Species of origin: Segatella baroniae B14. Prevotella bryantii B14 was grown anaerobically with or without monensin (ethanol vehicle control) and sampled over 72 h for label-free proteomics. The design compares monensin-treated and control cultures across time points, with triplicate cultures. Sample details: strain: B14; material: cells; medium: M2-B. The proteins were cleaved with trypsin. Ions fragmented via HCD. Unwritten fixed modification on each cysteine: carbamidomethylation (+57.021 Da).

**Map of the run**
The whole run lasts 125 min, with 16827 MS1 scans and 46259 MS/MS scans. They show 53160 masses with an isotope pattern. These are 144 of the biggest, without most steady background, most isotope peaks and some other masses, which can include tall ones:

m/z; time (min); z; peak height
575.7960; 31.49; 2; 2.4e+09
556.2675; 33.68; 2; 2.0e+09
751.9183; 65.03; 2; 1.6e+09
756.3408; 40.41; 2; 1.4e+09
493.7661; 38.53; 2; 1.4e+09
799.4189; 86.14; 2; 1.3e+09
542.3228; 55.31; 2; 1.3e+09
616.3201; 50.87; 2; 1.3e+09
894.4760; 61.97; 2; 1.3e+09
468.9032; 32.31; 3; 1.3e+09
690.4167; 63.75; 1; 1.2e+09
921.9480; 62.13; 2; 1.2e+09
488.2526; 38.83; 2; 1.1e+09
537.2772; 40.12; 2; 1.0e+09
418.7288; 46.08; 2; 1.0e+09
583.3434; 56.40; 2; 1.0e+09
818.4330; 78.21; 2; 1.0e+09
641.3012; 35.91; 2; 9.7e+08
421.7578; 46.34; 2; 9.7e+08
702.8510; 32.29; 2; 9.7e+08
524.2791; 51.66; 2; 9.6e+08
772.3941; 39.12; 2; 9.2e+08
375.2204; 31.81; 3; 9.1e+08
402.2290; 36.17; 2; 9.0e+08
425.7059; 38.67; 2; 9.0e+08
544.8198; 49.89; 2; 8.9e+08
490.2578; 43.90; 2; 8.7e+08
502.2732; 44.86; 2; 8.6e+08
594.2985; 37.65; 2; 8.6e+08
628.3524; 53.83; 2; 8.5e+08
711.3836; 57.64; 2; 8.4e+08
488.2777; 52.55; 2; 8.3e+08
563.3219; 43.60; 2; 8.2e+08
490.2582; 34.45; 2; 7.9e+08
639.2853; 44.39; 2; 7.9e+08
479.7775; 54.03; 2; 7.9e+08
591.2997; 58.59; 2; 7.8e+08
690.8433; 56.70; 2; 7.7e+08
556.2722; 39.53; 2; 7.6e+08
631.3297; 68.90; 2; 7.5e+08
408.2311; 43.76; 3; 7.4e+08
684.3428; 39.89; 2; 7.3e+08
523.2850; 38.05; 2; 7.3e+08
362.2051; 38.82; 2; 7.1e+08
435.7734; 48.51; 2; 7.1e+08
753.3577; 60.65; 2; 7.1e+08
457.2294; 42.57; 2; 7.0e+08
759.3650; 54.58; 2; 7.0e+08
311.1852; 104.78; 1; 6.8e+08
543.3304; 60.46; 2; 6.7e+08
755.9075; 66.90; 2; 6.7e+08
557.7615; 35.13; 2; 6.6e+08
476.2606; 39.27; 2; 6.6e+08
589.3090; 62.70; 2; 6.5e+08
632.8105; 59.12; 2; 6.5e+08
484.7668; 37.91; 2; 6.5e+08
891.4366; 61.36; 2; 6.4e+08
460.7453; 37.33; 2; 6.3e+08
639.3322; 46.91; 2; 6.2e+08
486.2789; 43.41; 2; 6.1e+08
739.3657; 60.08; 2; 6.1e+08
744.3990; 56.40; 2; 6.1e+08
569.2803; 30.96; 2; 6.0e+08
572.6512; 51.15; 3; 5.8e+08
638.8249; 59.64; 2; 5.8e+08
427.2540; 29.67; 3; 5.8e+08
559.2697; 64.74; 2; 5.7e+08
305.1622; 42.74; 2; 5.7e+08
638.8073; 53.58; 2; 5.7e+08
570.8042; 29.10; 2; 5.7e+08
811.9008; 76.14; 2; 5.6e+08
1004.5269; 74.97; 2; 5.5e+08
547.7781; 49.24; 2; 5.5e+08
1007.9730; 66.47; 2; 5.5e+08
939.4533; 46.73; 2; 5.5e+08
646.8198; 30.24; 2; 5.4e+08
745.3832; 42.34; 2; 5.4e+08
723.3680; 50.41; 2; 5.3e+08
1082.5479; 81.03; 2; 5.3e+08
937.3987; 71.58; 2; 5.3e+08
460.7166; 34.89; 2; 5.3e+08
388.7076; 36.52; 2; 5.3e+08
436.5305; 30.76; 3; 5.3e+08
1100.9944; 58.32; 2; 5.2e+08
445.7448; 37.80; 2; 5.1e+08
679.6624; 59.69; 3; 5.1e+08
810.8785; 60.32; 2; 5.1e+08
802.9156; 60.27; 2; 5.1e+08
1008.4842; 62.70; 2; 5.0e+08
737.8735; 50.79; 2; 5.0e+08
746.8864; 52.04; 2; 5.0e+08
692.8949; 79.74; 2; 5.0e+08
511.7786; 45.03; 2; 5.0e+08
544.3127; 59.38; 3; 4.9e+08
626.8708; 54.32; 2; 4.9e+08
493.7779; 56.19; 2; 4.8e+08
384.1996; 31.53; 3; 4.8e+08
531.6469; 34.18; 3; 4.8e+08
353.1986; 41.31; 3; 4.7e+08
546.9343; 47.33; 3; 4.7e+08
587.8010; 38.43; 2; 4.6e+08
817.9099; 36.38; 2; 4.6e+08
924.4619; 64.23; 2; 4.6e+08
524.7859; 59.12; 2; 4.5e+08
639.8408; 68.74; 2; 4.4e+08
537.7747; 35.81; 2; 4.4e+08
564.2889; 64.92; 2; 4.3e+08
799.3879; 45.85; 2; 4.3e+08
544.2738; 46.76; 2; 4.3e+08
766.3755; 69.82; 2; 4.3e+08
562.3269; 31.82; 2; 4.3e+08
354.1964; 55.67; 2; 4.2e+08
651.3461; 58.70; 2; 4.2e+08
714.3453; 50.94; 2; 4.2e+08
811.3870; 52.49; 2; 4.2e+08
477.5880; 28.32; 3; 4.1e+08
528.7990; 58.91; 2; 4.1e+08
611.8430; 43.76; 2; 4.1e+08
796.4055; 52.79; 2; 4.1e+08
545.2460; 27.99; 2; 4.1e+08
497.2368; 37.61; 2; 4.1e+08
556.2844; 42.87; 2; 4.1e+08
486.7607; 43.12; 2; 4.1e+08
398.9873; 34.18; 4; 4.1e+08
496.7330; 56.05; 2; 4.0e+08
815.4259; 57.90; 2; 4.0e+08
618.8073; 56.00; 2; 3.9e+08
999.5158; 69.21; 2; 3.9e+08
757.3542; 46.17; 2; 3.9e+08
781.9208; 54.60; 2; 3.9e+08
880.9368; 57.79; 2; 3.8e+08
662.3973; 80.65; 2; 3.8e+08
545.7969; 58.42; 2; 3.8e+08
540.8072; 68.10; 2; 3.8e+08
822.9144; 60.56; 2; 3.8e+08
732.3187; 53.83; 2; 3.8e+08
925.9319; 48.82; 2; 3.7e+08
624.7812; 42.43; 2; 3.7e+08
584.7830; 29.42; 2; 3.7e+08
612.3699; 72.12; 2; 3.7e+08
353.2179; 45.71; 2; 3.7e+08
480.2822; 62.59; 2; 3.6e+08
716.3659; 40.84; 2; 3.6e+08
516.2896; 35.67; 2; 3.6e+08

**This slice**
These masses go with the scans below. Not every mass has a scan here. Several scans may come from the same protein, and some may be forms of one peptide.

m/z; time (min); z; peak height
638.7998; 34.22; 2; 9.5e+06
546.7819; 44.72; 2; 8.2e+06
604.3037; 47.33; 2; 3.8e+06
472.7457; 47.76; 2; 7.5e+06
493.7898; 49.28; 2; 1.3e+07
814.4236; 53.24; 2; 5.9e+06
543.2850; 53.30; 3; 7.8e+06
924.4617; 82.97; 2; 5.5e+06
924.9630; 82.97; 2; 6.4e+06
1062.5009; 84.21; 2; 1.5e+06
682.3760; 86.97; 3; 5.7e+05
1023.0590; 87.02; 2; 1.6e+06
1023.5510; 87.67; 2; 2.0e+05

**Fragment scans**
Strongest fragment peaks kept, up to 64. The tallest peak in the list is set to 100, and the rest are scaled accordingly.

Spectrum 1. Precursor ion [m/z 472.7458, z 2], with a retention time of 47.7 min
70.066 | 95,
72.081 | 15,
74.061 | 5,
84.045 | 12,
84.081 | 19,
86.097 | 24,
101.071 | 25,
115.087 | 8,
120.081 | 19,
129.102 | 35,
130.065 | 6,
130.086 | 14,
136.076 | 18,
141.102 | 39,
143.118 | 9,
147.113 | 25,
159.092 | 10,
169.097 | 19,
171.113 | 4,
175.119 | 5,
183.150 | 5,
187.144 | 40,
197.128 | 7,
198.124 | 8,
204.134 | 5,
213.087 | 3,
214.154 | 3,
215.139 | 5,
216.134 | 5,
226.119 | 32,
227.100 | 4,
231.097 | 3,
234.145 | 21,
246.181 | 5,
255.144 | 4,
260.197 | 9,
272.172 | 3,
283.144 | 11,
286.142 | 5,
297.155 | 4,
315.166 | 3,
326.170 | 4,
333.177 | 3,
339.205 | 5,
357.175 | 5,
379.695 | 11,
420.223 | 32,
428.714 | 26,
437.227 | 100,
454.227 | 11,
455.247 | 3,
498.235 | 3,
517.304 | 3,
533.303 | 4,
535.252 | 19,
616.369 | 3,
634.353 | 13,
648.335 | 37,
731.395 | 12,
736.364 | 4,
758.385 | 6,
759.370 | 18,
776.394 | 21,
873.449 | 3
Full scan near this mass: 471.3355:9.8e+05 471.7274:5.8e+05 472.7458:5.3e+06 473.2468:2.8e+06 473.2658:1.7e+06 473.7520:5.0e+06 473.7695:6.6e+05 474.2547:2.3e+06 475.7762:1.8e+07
Assignment: APQIDWSK
Assignment confidence: high
What each peak is: 147.113: y1 | 234.145: y2 | 420.223: y3 | 535.252: y4 | 648.335: y5 | 776.394: y6 | 873.449: y7 | 437.227: y7 2+ | 169.097: b2 | 297.155: b3 | 129.102: y1-H2O | 130.086: y1-NH3 | 216.134: y2-H2O | 758.385: y6-H2O | 759.370: y6-NH3 | 379.695: y6-H2O 2+ | 428.714: y7-NH3 2+ | 141.102: a2 | 198.124: internal PQ-CO | 226.119: internal PQ | 339.205: internal PQI | 357.175: internal QID | 454.227: internal PQID | 70.066: P immonium | 84.045: Q-NH3 immonium | 84.081: K-NH3 immonium | 86.097: L/I immonium | 101.071: Q immonium | 159.092: W immonium

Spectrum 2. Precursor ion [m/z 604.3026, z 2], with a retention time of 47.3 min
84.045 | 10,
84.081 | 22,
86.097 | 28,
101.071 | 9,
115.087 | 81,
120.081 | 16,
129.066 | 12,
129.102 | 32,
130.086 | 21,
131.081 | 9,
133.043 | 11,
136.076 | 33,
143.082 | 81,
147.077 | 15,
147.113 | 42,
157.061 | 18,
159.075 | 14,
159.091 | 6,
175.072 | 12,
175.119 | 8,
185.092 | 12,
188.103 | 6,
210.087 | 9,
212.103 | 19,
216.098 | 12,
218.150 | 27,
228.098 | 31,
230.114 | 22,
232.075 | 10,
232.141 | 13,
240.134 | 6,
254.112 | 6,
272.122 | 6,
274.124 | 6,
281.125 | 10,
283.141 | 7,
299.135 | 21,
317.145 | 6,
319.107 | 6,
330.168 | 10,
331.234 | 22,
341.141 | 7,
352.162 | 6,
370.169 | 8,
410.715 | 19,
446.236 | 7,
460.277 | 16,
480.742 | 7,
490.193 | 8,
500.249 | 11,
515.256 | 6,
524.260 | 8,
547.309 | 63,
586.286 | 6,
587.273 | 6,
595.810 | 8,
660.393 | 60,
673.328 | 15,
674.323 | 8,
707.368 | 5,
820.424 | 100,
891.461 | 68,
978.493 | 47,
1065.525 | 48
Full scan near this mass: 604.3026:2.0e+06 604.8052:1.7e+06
Assignment: AASSACLSELAK
Assignment confidence: high
What each peak is: 147.113: y1 | 218.150: y2 | 331.234: y3 | 460.277: y4 | 547.309: y5 | 660.393: y6 | 820.424: y7 | 410.715: y7 2+ | 891.461: y8 | 446.236: y8 2+ | 978.493: y9 | 1065.525: y10 | 143.082: b2 | 230.114: b3 | 317.145: b4 | 129.102: y1-H2O | 130.086: y1-NH3 | 480.742: y9-H2O 2+ | 524.260: y10-H2O 2+ | 212.103: b3-H2O | 299.135: b4-H2O | 370.169: b5-H2O | 115.087: a2 | 131.081: internal AS-CO | 147.077: internal SS-CO | 157.061: internal SS-H2O | 159.075: internal AS | 175.072: internal SS | 232.075: internal AC | 274.124: internal CL | 319.107: internal SAC | 330.168: internal LSE | 490.193: internal CLSE | 84.045: E-H2O immonium | 84.081: K-NH3 immonium | 86.097: L/I immonium | 133.043: C(cam) immonium

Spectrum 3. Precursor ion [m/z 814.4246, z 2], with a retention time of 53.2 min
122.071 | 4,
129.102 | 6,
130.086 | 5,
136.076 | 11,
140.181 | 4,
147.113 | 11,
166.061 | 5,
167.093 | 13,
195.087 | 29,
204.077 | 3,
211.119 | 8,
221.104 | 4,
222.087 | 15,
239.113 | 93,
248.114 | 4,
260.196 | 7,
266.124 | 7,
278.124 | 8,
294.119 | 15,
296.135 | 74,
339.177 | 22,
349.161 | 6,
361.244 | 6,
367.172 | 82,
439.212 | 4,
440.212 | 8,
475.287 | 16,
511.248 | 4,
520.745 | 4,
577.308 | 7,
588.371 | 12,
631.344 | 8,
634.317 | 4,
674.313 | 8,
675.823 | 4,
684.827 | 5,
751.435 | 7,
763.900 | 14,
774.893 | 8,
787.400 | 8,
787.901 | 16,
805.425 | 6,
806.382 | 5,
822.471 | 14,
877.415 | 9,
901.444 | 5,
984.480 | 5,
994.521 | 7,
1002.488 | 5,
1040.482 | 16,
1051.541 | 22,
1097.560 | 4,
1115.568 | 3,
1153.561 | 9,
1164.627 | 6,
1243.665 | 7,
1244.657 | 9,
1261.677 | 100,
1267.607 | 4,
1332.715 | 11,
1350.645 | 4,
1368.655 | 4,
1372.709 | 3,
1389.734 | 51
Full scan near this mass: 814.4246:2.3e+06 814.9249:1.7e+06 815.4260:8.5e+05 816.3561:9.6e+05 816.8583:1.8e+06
Assignment: THGAPLGGDAYINTIK
Assignment confidence: high
What each peak is: 147.113: y1 | 260.196: y2 | 361.244: y3 | 475.287: y4 | 588.371: y5 | 751.435: y6 | 822.471: y7 | 994.521: y9 | 1051.541: y10 | 1164.627: y11 | 1261.677: y12 | 631.344: y12 2+ | 1332.715: y13 | 1389.734: y14 | 763.900: y15 2+ | 239.113: b2 | 296.135: b3 | 367.172: b4 | 577.308: b6 | 806.382: b9 | 877.415: b10 | 439.212: b10 2+ | 1040.482: b11 | 520.745: b11 2+ | 1153.561: b12 | 1267.607: b13 | 1368.655: b14 | 684.827: b14 2+ | 129.102: y1-H2O | 130.086: y1-NH3 | 1243.665: y12-H2O | 1244.657: y12-NH3 | 1372.709: y14-NH3 | 221.104: b2-H2O | 278.124: b3-H2O | 349.161: b4-H2O | 1350.645: b14-H2O | 675.823: b14-H2O 2+ | 211.119: a2 | 339.177: a4 | 805.425: precursor-H2O 2+ | 167.093: internal HG-CO | 195.087: internal HG | 266.124: internal HGA | 440.212: internal PLGGD | 511.248: internal PLGGDA | 136.076: Y immonium

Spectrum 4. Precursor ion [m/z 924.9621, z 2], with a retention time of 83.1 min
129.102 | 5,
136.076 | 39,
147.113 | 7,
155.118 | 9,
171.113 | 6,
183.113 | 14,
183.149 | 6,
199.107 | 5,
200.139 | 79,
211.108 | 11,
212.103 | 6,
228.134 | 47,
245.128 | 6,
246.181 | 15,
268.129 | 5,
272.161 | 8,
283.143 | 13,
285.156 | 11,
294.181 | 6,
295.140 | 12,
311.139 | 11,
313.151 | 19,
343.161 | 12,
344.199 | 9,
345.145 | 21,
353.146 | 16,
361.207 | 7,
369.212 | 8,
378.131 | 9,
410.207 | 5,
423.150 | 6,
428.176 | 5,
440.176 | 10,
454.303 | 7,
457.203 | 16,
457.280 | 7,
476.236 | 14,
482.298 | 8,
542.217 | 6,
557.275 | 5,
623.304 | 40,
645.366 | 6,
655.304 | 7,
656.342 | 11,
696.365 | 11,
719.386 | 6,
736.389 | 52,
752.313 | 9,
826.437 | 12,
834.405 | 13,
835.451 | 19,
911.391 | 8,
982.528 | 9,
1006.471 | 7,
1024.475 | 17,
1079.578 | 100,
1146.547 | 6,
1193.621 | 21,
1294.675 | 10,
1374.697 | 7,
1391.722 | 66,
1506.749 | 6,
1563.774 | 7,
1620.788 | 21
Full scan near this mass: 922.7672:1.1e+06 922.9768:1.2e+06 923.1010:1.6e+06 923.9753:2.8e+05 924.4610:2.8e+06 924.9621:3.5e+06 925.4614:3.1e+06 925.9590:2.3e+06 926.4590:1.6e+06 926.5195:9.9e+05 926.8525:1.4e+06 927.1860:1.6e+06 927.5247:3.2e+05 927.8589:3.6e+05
Assignment: NLGGDPTNPFVIFDDVK as its M+1 isotope
Assignment confidence: high
What each peak is: 147.113: y1 | 246.181: y2 | 361.207: y3 | 476.236: y4 | 623.304: y5 | 736.389: y6 | 835.451: y7 | 982.528: y8 | 1079.578: y9 | 1193.621: y10 | 1294.675: y11 | 1391.722: y12 | 696.365: y12 2+ | 1506.749: y13 | 1563.774: y14 | 1620.788: y15 | 228.134: b2 | 285.156: b3 | 457.203: b5 | 655.304: b7 | 129.102: y1-H2O | 1374.697: y12-NH3 | 211.108: b2-NH3 | 268.129: b3-NH3 | 440.176: b5-NH3 | 200.139: a2 | 171.113: internal LG | 199.107: internal PT | 212.103: internal NP | 245.128: internal PF | 295.140: internal PTN-H2O | 313.151: internal PTN | 343.161: internal LGGD | 344.199: internal PFV | 378.131: internal FDD | 410.207: internal PTNP | 428.176: internal DPTN | 457.280: internal PFVI | 557.275: internal PTNPF | 656.342: internal PTNPFV

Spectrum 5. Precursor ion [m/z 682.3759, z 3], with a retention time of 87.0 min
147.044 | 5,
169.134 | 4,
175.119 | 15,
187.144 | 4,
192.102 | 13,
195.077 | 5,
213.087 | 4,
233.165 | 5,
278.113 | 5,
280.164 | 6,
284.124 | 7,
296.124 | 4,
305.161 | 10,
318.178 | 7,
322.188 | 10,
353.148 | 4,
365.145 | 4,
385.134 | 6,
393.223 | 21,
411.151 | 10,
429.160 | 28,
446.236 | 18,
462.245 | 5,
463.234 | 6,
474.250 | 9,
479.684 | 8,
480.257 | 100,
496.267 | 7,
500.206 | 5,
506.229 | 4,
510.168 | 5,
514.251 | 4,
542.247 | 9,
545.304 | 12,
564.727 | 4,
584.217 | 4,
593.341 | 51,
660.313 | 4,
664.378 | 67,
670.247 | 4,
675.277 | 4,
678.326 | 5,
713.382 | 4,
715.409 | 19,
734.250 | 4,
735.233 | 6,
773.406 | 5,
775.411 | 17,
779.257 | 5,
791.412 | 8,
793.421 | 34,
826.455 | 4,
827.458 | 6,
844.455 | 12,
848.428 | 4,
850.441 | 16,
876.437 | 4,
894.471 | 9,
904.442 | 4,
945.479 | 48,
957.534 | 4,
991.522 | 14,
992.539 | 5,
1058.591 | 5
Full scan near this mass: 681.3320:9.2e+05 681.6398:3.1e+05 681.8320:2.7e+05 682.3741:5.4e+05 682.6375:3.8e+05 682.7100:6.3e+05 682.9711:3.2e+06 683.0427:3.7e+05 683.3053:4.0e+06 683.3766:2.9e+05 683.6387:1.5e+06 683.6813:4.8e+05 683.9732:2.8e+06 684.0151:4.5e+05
Assignment: IFGMTAGLPVTLEGLVGANGK
Assignment confidence: fairly high
What each peak is: 446.236: y5 | 545.304: y6 | 715.409: y8 | 844.455: y9 | 957.534: y10 | 1058.591: y11 | 318.178: b3 | 678.326: b7 | 791.412: b8 | 660.313: b7-H2O | 773.406: b8-H2O | 233.165: a2

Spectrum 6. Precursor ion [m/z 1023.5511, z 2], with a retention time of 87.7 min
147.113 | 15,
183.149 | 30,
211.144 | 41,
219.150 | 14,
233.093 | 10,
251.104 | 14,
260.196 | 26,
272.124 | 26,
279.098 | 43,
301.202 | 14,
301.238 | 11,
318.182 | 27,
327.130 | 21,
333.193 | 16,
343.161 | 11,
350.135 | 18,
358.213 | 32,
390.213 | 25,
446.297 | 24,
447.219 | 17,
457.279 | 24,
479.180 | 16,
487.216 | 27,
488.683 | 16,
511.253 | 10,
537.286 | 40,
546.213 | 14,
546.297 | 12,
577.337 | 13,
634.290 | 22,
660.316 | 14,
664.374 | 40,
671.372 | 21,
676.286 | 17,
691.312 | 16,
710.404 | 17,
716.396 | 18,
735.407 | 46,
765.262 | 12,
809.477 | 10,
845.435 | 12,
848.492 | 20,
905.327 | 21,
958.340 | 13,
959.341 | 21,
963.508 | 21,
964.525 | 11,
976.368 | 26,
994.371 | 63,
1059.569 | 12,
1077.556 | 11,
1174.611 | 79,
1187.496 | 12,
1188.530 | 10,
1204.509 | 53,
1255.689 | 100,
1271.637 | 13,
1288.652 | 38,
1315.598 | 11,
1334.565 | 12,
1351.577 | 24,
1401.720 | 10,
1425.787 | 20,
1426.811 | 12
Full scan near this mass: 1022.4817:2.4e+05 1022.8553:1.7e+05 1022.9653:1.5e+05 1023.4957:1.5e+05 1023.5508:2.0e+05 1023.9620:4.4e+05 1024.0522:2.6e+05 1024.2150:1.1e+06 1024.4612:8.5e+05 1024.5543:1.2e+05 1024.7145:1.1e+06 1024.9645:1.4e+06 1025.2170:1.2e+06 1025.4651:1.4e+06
Relative to scan 5, the neutral mass is about 0.98 Da heavier. Recurring here: that scan's b3. Shifted by that mass: that scan's y5 to 447.219, y8 to 716.396, y9 to 845.435, y11 to 1059.569.
Assignment: IFGMTAGLPVTLEGLVGAN[Deamidated]GK
Assignment confidence: medium
What each peak is: 147.113: y1 | 447.219: y5 | 716.396: y8 | 845.435: y9 | 1059.569: y11 | 1255.689: y13 | 1425.787: y15 | 318.182: b3 | 660.316: b7-H2O

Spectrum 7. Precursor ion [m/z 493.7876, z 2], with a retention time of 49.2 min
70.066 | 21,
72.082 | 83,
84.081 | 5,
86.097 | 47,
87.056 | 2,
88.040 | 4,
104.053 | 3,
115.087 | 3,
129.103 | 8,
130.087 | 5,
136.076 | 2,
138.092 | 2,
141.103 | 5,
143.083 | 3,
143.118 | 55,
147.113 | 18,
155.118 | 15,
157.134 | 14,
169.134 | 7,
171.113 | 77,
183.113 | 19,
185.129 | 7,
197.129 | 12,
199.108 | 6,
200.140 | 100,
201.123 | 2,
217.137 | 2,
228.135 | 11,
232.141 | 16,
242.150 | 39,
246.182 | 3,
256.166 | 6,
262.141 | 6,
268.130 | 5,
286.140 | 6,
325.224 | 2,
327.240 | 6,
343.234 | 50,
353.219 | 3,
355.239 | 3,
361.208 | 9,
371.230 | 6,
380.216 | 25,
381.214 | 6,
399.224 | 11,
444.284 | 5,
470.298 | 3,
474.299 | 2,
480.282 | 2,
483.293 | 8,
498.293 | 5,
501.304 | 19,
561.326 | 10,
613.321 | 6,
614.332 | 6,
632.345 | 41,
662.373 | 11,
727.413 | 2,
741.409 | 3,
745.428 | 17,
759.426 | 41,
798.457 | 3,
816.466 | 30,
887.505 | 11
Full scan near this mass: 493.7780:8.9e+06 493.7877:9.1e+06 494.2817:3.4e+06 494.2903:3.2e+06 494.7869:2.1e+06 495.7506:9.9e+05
Assignment: VAALMGTPVK
Assignment confidence: high
What each peak is: 147.113: y1 | 246.182: y2 | 343.234: y3 | 444.284: y4 | 501.304: y5 | 632.345: y6 | 745.428: y7 | 816.466: y8 | 887.505: y9 | 171.113: b2 | 242.150: b3 | 355.239: b4 | 129.103: y1-H2O | 130.087: y1-NH3 | 325.224: y3-H2O | 483.293: y5-H2O | 614.332: y6-H2O | 727.413: y7-H2O | 798.457: y8-H2O | 143.118: a2 | 327.240: a4 | 115.087: internal AA-CO | 143.083: internal AA | 157.134: internal AL-CO | 169.134: internal PV-CO | 185.129: internal AL | 197.129: internal PV | 199.108: internal TP | 256.166: internal AAL | 70.066: P immonium | 72.082: V immonium | 84.081: K-NH3 immonium | 86.097: L/I immonium | 104.053: M immonium
Apparently also in the isolation window: NLPTSIVDK, 2+, precursor 493.78. Ions: 228.135: b2 | 262.141: y2 | 361.208: y3 | 561.326: y5 | 662.373: y6 | 759.426: y7

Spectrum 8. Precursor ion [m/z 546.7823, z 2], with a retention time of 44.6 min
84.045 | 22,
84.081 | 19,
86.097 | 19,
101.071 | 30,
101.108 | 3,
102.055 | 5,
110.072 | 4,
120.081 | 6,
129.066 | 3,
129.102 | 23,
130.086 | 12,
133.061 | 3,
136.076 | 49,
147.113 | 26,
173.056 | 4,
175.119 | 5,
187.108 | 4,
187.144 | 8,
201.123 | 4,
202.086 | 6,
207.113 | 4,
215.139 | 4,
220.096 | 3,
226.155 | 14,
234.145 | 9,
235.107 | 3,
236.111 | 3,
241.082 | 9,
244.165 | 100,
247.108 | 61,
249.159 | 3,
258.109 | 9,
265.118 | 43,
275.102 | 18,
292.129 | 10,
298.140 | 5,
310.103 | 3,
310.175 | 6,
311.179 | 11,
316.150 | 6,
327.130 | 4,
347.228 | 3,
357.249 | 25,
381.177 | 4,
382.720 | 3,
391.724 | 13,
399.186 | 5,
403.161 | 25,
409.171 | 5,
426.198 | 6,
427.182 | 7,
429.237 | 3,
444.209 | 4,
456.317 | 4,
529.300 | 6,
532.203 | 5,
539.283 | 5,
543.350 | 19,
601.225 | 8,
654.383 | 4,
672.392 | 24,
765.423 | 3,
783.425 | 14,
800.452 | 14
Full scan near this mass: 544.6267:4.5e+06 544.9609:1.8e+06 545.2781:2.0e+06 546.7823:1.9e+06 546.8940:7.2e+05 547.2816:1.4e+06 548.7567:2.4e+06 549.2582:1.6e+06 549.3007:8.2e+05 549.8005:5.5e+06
Assignment: EYQESVLPK
Assignment confidence: high
What each peak is: 147.113: y1 | 244.165: y2 | 357.249: y3 | 456.317: y4 | 543.350: y5 | 672.392: y6 | 800.452: y7 | 129.102: y1-H2O | 130.086: y1-NH3 | 226.155: y2-H2O | 654.383: y6-H2O | 783.425: y7-NH3 | 391.724: y7-H2O 2+ | 275.102: b2-H2O | 403.161: b3-H2O | 532.203: b4-H2O | 102.055: a1 | 265.118: a2 | 187.108: internal SV | 258.109: internal QE | 292.129: internal YQ | 298.140: internal ESV-H2O | 316.150: internal ESV | 429.237: internal ESVL | 444.209: internal QESV | 84.045: E-H2O immonium | 84.081: K-NH3 immonium | 86.097: L/I immonium | 101.071: Q immonium | 101.108: K immonium | 136.076: Y immonium

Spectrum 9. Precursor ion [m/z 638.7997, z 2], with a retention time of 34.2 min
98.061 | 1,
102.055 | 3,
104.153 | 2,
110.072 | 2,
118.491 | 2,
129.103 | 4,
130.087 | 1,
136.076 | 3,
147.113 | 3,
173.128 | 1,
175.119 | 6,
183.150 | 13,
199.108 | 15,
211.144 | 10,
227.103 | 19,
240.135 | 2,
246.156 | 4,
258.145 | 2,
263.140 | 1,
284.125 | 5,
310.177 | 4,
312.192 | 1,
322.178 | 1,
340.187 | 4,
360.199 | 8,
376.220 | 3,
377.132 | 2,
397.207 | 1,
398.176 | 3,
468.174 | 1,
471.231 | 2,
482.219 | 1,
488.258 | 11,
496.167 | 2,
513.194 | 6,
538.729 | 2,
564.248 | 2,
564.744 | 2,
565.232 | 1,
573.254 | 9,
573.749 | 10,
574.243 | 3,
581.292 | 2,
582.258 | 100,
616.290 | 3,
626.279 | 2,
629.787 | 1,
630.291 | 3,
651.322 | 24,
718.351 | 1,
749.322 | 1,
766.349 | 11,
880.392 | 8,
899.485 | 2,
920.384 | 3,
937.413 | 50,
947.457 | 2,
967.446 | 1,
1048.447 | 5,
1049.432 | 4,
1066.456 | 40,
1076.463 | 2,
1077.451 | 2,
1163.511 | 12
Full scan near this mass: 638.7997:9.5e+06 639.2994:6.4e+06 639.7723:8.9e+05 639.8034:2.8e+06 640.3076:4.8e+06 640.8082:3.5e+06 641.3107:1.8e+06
Assignment: LPEGNDYQNAR
Assignment confidence: high
What each peak is: 175.119: y1 | 246.156: y2 | 360.199: y3 | 488.258: y4 | 651.322: y5 | 766.349: y6 | 880.392: y7 | 937.413: y8 | 1066.456: y9 | 1163.511: y10 | 582.258: y10 2+ | 211.144: b2 | 340.187: b3 | 397.207: b4 | 626.279: b6 | 471.231: y4-NH3 | 749.322: y6-NH3 | 920.384: y8-NH3 | 1048.447: y9-H2O | 1049.432: y9-NH3 | 573.254: y10-H2O 2+ | 573.749: y10-NH3 2+ | 322.178: b3-H2O | 183.150: a2 | 312.192: a3 | 630.291: precursor-NH3 2+ | 199.108: internal PE-CO | 227.103: internal PE | 284.125: internal PEG | 513.194: internal PEGND | 102.055: E immonium | 136.076: Y immonium
Apparently also in the isolation window: LSEGTAHVGDYK, 2+, precursor 638.81. Ions: 147.113: y1 | 310.177: y2 | 581.292: y5 | 718.351: y6 | 947.457: y9 | 967.446: b10

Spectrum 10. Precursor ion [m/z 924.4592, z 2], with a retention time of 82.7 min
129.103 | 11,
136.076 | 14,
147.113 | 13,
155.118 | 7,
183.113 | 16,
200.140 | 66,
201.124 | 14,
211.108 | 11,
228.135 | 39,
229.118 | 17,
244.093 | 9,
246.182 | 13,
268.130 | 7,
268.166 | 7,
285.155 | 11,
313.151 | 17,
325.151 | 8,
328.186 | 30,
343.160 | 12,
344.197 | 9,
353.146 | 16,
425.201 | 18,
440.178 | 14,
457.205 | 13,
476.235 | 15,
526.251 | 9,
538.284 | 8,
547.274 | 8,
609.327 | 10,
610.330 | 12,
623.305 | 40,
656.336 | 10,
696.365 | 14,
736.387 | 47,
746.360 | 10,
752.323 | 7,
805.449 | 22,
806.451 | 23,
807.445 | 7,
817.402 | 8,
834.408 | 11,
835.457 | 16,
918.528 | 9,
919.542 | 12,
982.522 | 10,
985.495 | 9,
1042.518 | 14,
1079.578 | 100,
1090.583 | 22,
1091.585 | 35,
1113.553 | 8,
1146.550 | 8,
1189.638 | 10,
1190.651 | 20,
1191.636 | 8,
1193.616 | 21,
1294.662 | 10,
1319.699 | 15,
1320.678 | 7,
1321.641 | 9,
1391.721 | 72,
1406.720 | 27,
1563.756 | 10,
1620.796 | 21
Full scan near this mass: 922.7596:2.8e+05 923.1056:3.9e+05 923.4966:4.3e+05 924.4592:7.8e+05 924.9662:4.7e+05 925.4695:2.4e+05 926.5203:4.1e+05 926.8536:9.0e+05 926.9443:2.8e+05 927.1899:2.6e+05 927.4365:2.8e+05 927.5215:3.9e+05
Assignment: NLGGDPTNPFVIFDDVK
Assignment confidence: high
What each peak is: 147.113: y1 | 246.182: y2 | 476.235: y4 | 623.305: y5 | 736.387: y6 | 835.457: y7 | 982.522: y8 | 1079.578: y9 | 1193.616: y10 | 1294.662: y11 | 1391.721: y12 | 696.365: y12 2+ | 1563.756: y14 | 1620.796: y15 | 228.135: b2 | 285.155: b3 | 457.205: b5 | 129.103: y1-H2O | 211.108: b2-NH3 | 268.130: b3-NH3 | 325.151: b4-NH3 | 440.178: b5-NH3 | 752.323: b8-NH3 | 200.140: a2 | 313.151: internal PTN | 343.160: internal LGGD | 344.197: internal PFV | 656.336: internal PTNPFV
Apparently also in the isolation window: IDVLSEVGDLPVAIYDK, 2+, precursor 923.50. Ions: 229.118: b2 | 328.186: b3 | 425.201: y3 | 538.284: y4 | 609.327: y5 | 805.449: y7 | 918.528: y8 | 1090.583: y10

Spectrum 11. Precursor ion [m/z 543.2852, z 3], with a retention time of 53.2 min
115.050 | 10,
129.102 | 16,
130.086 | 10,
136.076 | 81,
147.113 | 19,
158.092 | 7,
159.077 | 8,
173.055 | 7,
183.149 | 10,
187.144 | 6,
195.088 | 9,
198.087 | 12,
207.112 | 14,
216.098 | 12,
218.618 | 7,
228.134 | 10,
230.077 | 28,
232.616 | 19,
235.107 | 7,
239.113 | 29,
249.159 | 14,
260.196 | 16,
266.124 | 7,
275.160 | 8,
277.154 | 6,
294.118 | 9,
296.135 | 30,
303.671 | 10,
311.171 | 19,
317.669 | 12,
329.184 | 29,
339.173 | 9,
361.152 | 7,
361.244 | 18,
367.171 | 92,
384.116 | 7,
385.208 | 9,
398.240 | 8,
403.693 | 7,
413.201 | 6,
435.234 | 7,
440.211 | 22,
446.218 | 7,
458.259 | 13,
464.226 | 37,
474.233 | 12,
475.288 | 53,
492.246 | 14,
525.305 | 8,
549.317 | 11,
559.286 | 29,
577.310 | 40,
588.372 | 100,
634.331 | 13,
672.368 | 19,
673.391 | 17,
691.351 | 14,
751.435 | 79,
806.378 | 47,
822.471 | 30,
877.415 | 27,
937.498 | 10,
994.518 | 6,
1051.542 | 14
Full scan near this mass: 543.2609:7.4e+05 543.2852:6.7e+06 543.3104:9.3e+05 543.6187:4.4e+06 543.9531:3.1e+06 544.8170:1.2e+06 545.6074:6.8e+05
Same neutral mass as scan 3, at another charge and at about the same time. Recurring here: that scan's y2, y3, y4, y5, y6, y7, y9 and y10.
Assignment: THGAPLGGDAYINTIK
Assignment confidence: high
What each peak is: 147.113: y1 | 260.196: y2 | 361.244: y3 | 475.288: y4 | 588.372: y5 | 751.435: y6 | 822.471: y7 | 937.498: y8 | 994.518: y9 | 1051.542: y10 | 239.113: b2 | 296.135: b3 | 367.171: b4 | 464.226: b5 | 232.616: b5 2+ | 577.310: b6 | 634.331: b7 | 317.669: b7 2+ | 691.351: b8 | 806.378: b9 | 403.693: b9 2+ | 877.415: b10 | 129.102: y1-H2O | 130.086: y1-NH3 | 458.259: y4-NH3 | 446.218: b5-H2O | 549.317: a6 | 115.050: internal GG | 173.055: internal GD | 195.088: internal HG | 198.087: internal NT-H2O | 207.112: internal AY-CO | 216.098: internal NT | 228.134: internal IN | 230.077: internal GGD | 235.107: internal AY | 249.159: internal YI-CO | 266.124: internal HGA | 277.154: internal YI | 311.171: internal INT-H2O | 329.184: internal INT | 440.211: internal PLGGD | 492.246: internal YINT | 136.076: Y immonium

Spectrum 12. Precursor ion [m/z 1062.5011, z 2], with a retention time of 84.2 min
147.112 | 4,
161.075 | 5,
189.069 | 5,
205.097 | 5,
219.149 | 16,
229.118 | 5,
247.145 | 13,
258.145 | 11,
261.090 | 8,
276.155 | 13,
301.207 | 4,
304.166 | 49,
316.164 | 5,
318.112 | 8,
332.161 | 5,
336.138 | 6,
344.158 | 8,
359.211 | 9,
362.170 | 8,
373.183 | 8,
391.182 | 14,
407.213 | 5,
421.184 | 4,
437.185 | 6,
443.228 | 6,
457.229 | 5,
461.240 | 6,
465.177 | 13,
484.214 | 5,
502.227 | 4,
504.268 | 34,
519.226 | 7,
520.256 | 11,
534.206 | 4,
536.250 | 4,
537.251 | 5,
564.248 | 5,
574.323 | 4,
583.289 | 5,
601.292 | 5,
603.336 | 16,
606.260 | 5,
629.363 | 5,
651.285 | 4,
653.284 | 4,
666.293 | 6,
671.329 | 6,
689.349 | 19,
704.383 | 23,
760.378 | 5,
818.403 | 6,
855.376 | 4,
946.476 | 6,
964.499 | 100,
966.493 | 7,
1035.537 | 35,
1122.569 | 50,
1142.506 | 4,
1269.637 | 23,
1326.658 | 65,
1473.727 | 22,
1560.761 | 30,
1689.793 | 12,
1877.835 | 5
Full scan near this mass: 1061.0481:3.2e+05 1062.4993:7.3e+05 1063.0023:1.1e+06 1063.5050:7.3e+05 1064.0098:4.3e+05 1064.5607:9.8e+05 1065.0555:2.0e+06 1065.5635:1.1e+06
Assignment: VFGMESFGFSAPYTVLDEK
Assignment confidence: high
What each peak is: 147.112: y1 | 276.155: y2 | 391.182: y3 | 504.268: y4 | 603.336: y5 | 704.383: y6 | 964.499: y8 | 1035.537: y9 | 1122.569: y10 | 1269.637: y11 | 1326.658: y12 | 1473.727: y13 | 1560.761: y14 | 1689.793: y15 | 247.145: b2 | 304.166: b3 | 564.248: b5 | 651.285: b6 | 855.376: b8 | 258.145: y2-H2O | 1142.506: b11-H2O | 219.149: a2 | 536.250: a5 | 161.075: internal GM-CO | 189.069: internal GM | 205.097: internal FG | 229.118: internal LD | 261.090: internal ME | 318.112: internal GME | 332.161: internal APY | 336.138: internal FGM | 344.158: internal PYT-H2O | 362.170: internal PYT | 457.229: internal VLDE | 461.240: internal PYTV | 465.177: internal FGME | 574.323: internal PYTVL | 689.349: internal PYTVLD

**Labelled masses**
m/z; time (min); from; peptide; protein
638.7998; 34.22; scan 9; LPEGNDYQNAR; tkt
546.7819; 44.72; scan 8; EYQESVLPK; tkt
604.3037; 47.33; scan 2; AASSACLSELAK; tkt
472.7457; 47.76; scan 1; APQIDWSK; tkt
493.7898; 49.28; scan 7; VAALMGTPVK; tkt
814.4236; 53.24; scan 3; THGAPLGGDAYINTIK; tkt
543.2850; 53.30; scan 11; THGAPLGGDAYINTIK; tkt
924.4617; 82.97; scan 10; NLGGDPTNPFVIFDDVK; tkt
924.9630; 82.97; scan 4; NLGGDPTNPFVIFDDVK as its M+1 isotope; tkt
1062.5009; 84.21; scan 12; VFGMESFGFSAPYTVLDEK; tkt
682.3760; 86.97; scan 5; IFGMTAGLPVTLEGLVGANGK; tkt
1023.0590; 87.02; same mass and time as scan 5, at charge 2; IFGMTAGLPVTLEGLVGANGK; tkt
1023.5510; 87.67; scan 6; IFGMTAGLPVTLEGLVGAN[Deamidated]GK (uncertain); tkt, if the peptide is right

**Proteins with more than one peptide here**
- Scans 1, 2, 3, 4, 5, 7, 8, 9, 10, 11 and 12: 9 peptides of transketolase (tkt, D8DYQ1, Segatella baroniae). These scans cover residues 257-289, 332-339, 350-361, 441-450, 529-539, 597-605 and 609-648 of its 667 residues. Scan 6 may belong here too.